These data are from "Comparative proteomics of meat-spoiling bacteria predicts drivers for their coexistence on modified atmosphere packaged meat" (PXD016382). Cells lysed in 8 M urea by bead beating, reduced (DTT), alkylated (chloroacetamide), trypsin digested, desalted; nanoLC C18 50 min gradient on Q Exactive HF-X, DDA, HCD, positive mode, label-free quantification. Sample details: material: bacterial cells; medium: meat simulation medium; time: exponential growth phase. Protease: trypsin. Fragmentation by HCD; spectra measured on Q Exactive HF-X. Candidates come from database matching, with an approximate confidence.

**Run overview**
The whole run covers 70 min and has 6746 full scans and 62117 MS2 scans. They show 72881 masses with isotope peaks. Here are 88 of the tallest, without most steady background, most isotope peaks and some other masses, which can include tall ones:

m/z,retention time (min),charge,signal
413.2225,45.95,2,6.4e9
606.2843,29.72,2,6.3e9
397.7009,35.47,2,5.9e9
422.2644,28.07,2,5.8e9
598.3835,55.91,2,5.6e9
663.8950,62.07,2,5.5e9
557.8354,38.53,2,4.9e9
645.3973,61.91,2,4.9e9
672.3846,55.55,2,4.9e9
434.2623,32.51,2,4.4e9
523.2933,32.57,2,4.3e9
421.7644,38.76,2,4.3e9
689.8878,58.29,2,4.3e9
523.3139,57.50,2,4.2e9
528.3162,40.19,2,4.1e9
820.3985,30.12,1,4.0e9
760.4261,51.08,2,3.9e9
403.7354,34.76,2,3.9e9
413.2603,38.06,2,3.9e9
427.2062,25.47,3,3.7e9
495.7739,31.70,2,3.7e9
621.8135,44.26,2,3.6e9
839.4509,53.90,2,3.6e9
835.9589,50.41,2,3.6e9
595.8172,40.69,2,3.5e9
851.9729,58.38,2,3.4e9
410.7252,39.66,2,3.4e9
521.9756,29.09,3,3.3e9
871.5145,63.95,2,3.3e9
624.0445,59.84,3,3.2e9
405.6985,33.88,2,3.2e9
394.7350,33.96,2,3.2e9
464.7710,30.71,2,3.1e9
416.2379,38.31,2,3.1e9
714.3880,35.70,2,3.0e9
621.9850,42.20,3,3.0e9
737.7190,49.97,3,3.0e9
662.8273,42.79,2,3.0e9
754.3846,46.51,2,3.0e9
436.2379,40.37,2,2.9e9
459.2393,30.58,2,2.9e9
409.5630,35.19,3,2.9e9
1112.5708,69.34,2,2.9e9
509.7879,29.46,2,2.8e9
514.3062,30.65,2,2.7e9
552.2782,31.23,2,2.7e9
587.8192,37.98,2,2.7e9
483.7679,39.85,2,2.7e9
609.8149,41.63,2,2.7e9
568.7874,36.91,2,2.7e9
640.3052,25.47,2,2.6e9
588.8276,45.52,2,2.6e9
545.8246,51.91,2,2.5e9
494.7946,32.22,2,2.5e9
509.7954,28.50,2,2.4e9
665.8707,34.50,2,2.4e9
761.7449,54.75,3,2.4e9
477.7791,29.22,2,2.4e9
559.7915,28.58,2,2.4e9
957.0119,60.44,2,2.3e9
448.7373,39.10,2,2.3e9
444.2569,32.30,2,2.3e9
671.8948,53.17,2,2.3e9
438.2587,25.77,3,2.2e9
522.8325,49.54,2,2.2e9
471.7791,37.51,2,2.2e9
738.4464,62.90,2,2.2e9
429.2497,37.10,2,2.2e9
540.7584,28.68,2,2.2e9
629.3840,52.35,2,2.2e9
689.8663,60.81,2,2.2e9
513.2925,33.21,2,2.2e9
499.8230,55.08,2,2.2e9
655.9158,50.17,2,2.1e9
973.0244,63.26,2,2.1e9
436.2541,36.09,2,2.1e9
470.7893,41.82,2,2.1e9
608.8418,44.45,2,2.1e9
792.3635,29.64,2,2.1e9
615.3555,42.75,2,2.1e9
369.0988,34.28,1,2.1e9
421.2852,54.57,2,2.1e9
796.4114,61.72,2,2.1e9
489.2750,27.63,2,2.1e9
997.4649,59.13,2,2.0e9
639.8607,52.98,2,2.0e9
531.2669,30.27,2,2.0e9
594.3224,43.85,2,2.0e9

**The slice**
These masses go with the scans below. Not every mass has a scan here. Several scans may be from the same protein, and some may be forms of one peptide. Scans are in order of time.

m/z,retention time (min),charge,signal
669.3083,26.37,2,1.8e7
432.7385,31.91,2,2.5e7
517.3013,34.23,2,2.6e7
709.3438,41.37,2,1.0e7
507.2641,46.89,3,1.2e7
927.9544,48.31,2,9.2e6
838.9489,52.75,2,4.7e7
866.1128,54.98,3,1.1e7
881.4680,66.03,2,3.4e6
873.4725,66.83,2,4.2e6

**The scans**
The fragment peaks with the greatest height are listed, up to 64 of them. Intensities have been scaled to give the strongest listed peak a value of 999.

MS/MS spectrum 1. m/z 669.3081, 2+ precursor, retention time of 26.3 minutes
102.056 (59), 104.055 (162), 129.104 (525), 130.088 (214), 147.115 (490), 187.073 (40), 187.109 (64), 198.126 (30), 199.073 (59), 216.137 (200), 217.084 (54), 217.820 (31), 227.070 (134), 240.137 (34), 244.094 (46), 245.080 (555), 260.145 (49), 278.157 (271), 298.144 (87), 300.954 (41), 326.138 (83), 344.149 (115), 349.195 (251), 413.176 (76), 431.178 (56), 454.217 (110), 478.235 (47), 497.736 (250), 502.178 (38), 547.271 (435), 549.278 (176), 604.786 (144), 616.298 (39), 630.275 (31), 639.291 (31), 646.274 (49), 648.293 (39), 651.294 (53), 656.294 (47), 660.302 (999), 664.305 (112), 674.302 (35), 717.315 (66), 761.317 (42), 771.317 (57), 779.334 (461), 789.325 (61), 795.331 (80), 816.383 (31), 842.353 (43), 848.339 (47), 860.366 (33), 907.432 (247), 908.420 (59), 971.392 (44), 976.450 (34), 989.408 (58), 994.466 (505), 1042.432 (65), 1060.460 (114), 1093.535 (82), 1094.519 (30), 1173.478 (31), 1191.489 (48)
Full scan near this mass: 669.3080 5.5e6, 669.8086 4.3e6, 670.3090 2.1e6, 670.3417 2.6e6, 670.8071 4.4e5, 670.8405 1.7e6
Best hit: unidentified

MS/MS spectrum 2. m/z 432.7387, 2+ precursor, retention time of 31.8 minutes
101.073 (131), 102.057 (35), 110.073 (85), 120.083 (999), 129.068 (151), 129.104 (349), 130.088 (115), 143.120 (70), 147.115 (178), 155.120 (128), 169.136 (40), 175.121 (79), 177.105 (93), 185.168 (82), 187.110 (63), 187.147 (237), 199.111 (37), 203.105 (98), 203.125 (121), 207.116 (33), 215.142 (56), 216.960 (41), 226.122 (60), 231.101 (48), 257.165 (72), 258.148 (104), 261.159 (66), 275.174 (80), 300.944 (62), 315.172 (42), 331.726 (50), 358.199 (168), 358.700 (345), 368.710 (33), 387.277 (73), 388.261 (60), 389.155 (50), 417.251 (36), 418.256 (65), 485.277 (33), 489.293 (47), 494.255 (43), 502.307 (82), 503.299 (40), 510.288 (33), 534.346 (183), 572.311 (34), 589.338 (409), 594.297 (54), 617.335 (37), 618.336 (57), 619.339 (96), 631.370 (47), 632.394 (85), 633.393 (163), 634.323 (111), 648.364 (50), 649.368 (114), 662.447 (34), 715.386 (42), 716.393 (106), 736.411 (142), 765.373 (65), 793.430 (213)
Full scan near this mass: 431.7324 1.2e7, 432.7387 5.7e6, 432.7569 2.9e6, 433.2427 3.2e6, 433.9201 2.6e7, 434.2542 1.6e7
Best hit: AGFSNLQK
P(correct): 0.99
Source protein: Formate--tetrahydrofolate ligase (fhs, A0A7Z8CX79)
Peaks accounted for:
ion	m/z
y1	147.115
y2	275.174
y3	388.261
y4	502.307
y5	589.338
y6	736.411
y6^2	368.710
y7	793.430
b2	129.068
y1-H2O	129.104
y1-NH3	130.088
y2-H2O	257.165
y2-NH3	258.148
y4-NH3	485.277
y5-NH3	572.311
a2	101.073
internal SNL	315.172
imm. F	120.083

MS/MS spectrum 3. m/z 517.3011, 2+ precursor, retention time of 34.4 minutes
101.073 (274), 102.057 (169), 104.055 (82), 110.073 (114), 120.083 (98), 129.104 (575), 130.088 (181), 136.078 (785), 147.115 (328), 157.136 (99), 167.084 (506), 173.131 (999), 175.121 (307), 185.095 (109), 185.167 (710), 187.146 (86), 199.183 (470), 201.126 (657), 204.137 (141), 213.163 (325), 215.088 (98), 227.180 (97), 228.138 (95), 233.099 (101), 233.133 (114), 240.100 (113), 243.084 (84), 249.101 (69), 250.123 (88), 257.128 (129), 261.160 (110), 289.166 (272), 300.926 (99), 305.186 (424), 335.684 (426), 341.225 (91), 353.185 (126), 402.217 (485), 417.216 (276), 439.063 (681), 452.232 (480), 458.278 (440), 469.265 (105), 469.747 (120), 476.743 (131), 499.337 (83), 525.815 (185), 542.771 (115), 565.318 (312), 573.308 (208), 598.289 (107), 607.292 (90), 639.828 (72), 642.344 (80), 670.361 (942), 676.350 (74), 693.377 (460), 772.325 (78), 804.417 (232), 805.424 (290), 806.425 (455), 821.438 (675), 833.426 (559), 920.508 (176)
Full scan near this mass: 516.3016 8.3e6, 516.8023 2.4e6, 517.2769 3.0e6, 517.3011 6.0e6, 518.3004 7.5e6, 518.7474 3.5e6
Best hit: IVQQIYGGR
P(correct): 0.99
Source protein: Formate--tetrahydrofolate ligase (fhs, A0A7Z8CX79)
Peaks accounted for:
ion	m/z
y1	175.121
y3	289.166
y4	452.232
y5	565.318
y6	693.377
y7	821.438
y8	920.508
b2	213.163
b3	341.225
y6-NH3	676.350
y7-NH3	804.417
a2	185.167
imm. Q	101.073
imm. Y	136.078
Looks chimeric with: TVYPDSPVR (2+), giving b2 201.126, y4 458.278, y5 573.308, y6 670.361, y7 833.426

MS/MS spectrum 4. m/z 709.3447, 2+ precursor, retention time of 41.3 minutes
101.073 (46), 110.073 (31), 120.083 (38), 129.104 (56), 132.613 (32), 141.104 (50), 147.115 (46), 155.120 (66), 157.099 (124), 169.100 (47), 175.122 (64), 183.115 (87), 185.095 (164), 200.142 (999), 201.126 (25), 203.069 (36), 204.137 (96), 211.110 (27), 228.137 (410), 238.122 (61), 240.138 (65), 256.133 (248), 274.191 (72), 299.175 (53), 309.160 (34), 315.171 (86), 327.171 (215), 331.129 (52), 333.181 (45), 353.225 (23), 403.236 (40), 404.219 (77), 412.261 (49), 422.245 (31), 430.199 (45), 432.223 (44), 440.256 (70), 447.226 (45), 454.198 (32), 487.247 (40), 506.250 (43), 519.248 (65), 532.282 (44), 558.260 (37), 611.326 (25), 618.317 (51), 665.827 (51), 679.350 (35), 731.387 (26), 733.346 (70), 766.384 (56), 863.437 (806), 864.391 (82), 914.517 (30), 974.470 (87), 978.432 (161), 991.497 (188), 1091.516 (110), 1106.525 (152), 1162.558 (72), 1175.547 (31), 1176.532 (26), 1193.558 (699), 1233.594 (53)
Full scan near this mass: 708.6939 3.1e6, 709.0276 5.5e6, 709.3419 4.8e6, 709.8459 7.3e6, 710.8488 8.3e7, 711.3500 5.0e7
Best hit: SPAALNMDVDAEGK
P(correct): 0.99
Source protein: Formate--tetrahydrofolate ligase (fhs, A0A7Z8CX79)
Peaks accounted for:
ion	m/z
y1	147.115
y2	204.137
y3	333.181
y4	404.219
y5	519.248
y6	618.317
y7	733.346
y8	864.391
y9	978.432
y10	1091.516
y11	1162.558
y12	1233.594
y13^2	665.827
b2	185.095
b3	256.133
b4	327.171
b5	440.256
y1-H2O	129.104
y3-H2O	315.171
b3-H2O	238.122
b4-H2O	309.160
b5-H2O	422.245
a2	157.099
a3	228.137
a4	299.175
a5	412.261
internal PAA	240.138
internal PAAL	353.225

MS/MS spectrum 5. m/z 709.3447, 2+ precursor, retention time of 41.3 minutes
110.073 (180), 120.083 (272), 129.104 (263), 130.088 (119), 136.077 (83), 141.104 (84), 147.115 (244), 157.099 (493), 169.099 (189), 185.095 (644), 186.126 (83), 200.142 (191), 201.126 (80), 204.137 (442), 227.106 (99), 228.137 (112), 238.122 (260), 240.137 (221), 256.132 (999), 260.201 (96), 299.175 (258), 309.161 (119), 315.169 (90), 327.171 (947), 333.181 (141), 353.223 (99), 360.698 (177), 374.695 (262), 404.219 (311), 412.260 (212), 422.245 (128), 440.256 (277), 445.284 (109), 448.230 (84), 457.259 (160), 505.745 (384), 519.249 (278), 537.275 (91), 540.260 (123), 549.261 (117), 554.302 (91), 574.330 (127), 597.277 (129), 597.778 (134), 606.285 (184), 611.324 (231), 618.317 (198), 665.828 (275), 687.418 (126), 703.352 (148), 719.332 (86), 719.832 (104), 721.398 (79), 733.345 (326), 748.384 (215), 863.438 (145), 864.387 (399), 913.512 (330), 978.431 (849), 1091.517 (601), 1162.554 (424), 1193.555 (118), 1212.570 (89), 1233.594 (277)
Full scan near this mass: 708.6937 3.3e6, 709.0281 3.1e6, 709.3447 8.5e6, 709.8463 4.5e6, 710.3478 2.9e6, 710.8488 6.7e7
Same precursor as scan 4 and at about the same time. The peaks in common include scan 4's y6, y7, y8, y9, y10, y11, y12 and y13^2.
Best hit: SPAALNMDVDAEGK
P(correct): 0.99
Source protein: Formate--tetrahydrofolate ligase (fhs, A0A7Z8CX79)
Peaks accounted for:
ion	m/z
y1	147.115
y2	204.137
y3	333.181
y4	404.219
y5	519.249
y6	618.317
y7	733.345
y8	864.387
y9	978.431
y10	1091.517
y11	1162.554
y12	1233.594
y13^2	665.828
b2	185.095
b3	256.132
b4	327.171
b5	440.256
b6	554.302
y1-H2O	129.104
y1-NH3	130.088
y2-H2O	186.126
y3-H2O	315.169
b3-H2O	238.122
b4-H2O	309.161
b5-H2O	422.245
b6-NH3	537.275
a2	157.099
a3	228.137
a4	299.175
a5	412.260
internal PA-CO	141.104
internal PA	169.099
internal PAA	240.137
internal PAAL	353.223
Looks chimeric with: RPIEDHFDSNPELEANLK (3+), giving y2 260.201, y4 445.284, y5 574.330, b5 611.324, b6 748.384, y8 913.512

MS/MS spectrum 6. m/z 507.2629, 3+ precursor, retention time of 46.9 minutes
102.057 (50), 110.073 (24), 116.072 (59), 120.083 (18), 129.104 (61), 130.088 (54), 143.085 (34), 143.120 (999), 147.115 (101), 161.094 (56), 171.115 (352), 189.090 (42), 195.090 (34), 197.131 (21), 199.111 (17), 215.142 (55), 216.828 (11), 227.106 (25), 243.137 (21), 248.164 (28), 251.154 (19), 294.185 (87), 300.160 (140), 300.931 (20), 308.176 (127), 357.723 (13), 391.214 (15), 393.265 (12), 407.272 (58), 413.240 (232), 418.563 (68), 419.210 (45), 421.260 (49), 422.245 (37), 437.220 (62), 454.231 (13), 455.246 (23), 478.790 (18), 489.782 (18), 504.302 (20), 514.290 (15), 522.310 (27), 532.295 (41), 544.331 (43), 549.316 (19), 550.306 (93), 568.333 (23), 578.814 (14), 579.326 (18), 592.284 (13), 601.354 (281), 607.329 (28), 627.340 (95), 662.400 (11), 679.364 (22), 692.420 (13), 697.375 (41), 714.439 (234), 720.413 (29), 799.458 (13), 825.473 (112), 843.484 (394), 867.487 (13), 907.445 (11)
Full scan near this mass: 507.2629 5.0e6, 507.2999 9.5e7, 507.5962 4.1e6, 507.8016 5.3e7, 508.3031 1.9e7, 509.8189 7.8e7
Best hit: no peptide assigned

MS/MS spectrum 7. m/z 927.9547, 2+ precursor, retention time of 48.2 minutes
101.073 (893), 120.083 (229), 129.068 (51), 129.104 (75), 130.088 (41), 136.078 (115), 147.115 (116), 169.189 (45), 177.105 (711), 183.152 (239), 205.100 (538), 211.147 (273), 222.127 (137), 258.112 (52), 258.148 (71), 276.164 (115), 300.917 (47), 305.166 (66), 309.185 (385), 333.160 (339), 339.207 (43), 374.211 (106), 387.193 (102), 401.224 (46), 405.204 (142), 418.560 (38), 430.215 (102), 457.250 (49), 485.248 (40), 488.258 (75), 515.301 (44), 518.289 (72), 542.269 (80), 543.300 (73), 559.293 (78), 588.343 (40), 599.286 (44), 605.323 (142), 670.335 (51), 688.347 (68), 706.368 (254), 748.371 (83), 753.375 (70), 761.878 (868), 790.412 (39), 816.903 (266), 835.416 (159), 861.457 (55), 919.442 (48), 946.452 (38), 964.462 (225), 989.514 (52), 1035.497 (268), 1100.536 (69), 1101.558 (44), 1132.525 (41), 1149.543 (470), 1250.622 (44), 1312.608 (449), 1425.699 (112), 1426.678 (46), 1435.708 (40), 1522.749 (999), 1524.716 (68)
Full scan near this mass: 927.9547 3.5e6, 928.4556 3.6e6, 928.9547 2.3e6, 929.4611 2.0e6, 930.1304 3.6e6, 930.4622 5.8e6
Best hit: GFQPLYNAEETSIEEK
P(correct): 0.99
Source protein: Formate--tetrahydrofolate ligase (fhs, A0A7Z8CX79)
Peaks accounted for:
ion	m/z
y1	147.115
y3	405.204
y4	518.289
y5	605.323
y7	835.416
y8	964.462
y9	1035.497
y11	1312.608
y12	1425.699
y13	1522.749
y13^2	761.878
b2	205.100
b3	333.160
b4	430.215
b5	543.300
b6	706.368
b10	1149.543
y1-H2O	129.104
y1-NH3	130.088
y2-H2O	258.148
y3-H2O	387.193
y8-H2O	946.452
y14-H2O^2	816.903
a2	177.105
a3	305.166
prec-NH3^2	919.442
internal PL-CO	183.152
internal PL	211.147
internal QPL	339.207
internal PLY	374.211
internal PLYN	488.258
internal PLYNA	559.293
imm. Q	101.073
imm. F	120.083
imm. Y	136.078

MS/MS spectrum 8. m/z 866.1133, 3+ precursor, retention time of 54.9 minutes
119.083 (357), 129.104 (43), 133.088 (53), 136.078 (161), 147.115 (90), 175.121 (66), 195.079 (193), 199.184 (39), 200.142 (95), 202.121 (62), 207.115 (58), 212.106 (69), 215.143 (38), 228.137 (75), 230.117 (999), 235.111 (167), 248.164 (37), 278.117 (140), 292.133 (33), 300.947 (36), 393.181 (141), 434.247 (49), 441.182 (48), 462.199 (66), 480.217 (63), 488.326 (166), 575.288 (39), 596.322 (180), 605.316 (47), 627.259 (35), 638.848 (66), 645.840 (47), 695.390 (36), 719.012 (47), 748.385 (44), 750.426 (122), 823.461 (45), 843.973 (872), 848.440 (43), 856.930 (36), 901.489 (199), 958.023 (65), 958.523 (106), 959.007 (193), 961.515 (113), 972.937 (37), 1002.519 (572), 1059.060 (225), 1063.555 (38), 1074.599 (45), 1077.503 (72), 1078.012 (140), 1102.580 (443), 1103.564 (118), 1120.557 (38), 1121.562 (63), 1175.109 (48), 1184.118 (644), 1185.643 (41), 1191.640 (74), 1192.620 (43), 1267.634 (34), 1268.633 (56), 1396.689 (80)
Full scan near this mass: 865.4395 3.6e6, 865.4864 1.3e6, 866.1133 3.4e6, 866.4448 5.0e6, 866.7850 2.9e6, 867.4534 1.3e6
Best hit: TQYSLSDDPSLLGRPTDFDVTIR
P(correct): 0.99
Source protein: Formate--tetrahydrofolate ligase (fhs, A0A7Z8CX79)
Peaks accounted for:
ion	m/z
y1	175.121
y4	488.326
y6	750.426
y9	1063.555
y11^2	638.848
y12^2	695.390
y15^2	843.973
y16^2	901.489
y17^2	959.007
y18^2	1002.519
y19^2	1059.060
y20^2	1102.580
y21^2	1184.118
b2	230.117
b3	393.181
b4	480.217
y21-H2O^2	1175.109
b2-H2O	212.106
b5-H2O	575.288
a2	202.121
internal TI	215.143
internal QY	292.133
imm. Y	136.078

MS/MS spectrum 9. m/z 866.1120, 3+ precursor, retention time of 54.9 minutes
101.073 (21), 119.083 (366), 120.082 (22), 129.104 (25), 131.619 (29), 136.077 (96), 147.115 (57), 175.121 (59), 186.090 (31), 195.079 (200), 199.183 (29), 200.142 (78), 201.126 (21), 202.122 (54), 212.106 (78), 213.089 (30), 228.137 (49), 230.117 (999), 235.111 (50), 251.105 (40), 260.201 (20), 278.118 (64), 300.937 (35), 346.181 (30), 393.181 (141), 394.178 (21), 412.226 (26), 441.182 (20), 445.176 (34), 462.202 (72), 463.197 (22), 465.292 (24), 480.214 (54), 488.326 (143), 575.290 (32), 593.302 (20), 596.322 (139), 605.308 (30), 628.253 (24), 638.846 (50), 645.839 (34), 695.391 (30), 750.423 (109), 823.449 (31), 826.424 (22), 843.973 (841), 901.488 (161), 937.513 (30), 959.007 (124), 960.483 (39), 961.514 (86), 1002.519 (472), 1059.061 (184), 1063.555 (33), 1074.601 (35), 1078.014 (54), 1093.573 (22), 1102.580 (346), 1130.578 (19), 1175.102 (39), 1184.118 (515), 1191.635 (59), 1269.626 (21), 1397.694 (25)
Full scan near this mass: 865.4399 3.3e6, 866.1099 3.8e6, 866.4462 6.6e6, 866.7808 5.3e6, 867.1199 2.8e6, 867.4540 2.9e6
The same precursor as scan 8 and at about the same time. The peaks in common include scan 8's y12^2, y15^2, y16^2, y17^2, y18^2, y19^2, y20^2 and y21^2.
Best hit: TQYSLSDDPSLLGRPTDFDVTIR
P(correct): 0.99
Source protein: Formate--tetrahydrofolate ligase (fhs, A0A7Z8CX79)
Peaks accounted for:
ion	m/z
y1	175.121
y4	488.326
y6	750.423
y9	1063.555
y11^2	638.846
y12^2	695.391
y15^2	843.973
y16^2	901.488
y17^2	959.007
y18^2	1002.519
y19^2	1059.061
y20^2	1102.580
y21^2	1184.118
b2	230.117
b3	393.181
b4	480.214
b5	593.302
y20-H2O^2	1093.573
y21-H2O^2	1175.102
b2-H2O	212.106
b2-NH3	213.089
b4-H2O	462.202
b5-H2O	575.290
a2	202.122
internal SL	201.126
internal YS	251.105
imm. Q	101.073
imm. F	120.082
imm. Y	136.077

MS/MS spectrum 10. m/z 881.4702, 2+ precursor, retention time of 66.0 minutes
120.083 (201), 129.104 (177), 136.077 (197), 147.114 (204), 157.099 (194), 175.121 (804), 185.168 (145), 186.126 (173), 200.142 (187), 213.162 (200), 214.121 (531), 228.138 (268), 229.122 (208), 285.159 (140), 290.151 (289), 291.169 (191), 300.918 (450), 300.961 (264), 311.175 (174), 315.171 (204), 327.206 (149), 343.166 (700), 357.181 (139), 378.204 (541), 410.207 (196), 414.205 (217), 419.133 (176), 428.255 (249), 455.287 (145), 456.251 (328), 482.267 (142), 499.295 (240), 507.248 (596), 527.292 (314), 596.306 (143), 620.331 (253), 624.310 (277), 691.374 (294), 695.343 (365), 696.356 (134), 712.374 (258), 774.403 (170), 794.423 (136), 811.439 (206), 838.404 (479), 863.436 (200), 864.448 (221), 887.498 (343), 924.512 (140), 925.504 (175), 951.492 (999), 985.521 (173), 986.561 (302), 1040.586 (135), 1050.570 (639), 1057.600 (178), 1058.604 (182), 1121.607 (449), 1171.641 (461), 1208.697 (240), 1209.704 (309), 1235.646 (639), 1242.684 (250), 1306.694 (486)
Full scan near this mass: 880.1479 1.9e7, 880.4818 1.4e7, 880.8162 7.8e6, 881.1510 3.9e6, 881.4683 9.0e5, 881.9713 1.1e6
Best hit: GGVELANAVLM[Oxidation]AIESGSK
P(correct): 0.99
Source protein: Formate--tetrahydrofolate ligase (fhs, A0A7Z8CX79)
Peaks accounted for:
ion	m/z
y1	147.114
y3	291.169
y4	378.204
y5	507.248
y6	620.331
y7	691.374
y8	838.404
y9	951.492
y10	1050.570
y11	1121.607
y12	1235.646
y13	1306.694
b3	214.121
b4	343.166
b5	456.251
b6	527.292
b8	712.374
b9	811.439
b10	924.512
y1-H2O	129.104
y9-CH4SO	887.498
y10-CH4SO	986.561
y11-CH4SO	1057.600
y12-CH4SO	1171.641
y13-CH4SO	1242.684
b7-NH3	624.310
b8-NH3	695.343
b9-NH3	794.423
a3	186.126
a4	315.171
a5	428.255
a6	499.295
internal GV	157.099
internal VL-CO	185.168
internal VL	213.162
internal VE	229.122
internal NAV	285.159
y11-CH4SO M+1	1058.604

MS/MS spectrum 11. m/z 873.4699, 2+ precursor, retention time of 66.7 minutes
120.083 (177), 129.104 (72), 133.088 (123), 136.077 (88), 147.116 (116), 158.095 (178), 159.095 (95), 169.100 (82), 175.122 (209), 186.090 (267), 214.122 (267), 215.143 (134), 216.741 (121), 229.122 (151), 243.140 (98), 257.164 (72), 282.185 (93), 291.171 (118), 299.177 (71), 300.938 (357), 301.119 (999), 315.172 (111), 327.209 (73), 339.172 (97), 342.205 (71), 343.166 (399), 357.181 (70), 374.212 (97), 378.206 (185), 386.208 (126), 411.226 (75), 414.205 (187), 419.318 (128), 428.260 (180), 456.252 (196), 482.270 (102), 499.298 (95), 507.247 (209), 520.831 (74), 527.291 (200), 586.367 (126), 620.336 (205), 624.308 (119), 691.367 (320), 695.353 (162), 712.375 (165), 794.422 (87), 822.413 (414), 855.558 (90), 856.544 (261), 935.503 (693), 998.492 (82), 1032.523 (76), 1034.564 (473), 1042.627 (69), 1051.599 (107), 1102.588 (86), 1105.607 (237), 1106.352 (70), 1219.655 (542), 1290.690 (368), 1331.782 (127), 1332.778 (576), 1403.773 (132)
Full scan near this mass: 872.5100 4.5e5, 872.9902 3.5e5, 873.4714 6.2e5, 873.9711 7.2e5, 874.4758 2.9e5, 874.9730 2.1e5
Against scan 10, the neutral mass is about 16.00 Da lighter. Shared peaks include that scan's b6, b8, y1, y3, y4, y5, y6 and y7. Moved by the same mass: that scan's y8 to 822.413, y9 to 935.503, y10 to 1034.564, y11 to 1105.607, y12 to 1219.655.
Best hit: GGVELANAVLMAIESGSK
P(correct): 0.99
Source protein: Formate--tetrahydrofolate ligase (fhs, A0A7Z8CX79)
Peaks accounted for:
ion	m/z
y1	147.116
y3	291.171
y4	378.206
y5	507.247
y6	620.336
y7	691.367
y8	822.413
y9	935.503
y10	1034.564
y11	1105.607
y12	1219.655
y13	1290.690
y14	1403.773
b3	214.122
b4	343.166
b5	456.252
b6	527.291
b8	712.375
y1-H2O	129.104
b7-NH3	624.308
b8-NH3	695.353
b9-NH3	794.422
a4	315.172
a5	428.260
a6	499.298
internal AN-CO	158.095
internal AN	186.090
internal VE	229.122
internal LAN	299.177
internal VEL	342.205

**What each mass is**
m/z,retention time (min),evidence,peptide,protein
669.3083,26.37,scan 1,unlabelled,-
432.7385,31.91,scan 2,AGFSNLQK,fhs
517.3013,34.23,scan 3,IVQQIYGGR,fhs
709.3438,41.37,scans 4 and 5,SPAALNMDVDAEGK,fhs
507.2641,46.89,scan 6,unlabelled,-
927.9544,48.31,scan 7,GFQPLYNAEETSIEEK,fhs
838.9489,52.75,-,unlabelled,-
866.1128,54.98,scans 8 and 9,TQYSLSDDPSLLGRPTDFDVTIR,fhs
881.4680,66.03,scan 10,GGVELANAVLM[Oxidation]AIESGSK,fhs
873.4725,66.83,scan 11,GGVELANAVLMAIESGSK,fhs

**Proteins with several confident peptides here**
- Scans 2, 3, 4, 5, 7, 8, 9, 10 and 11: 6 peptides of Formate--tetrahydrofolate ligase (fhs, A0A7Z8CX79). These scans cover residues 356-363, 416-449, 453-461, 491-513 and 540-553 of its 558 residues.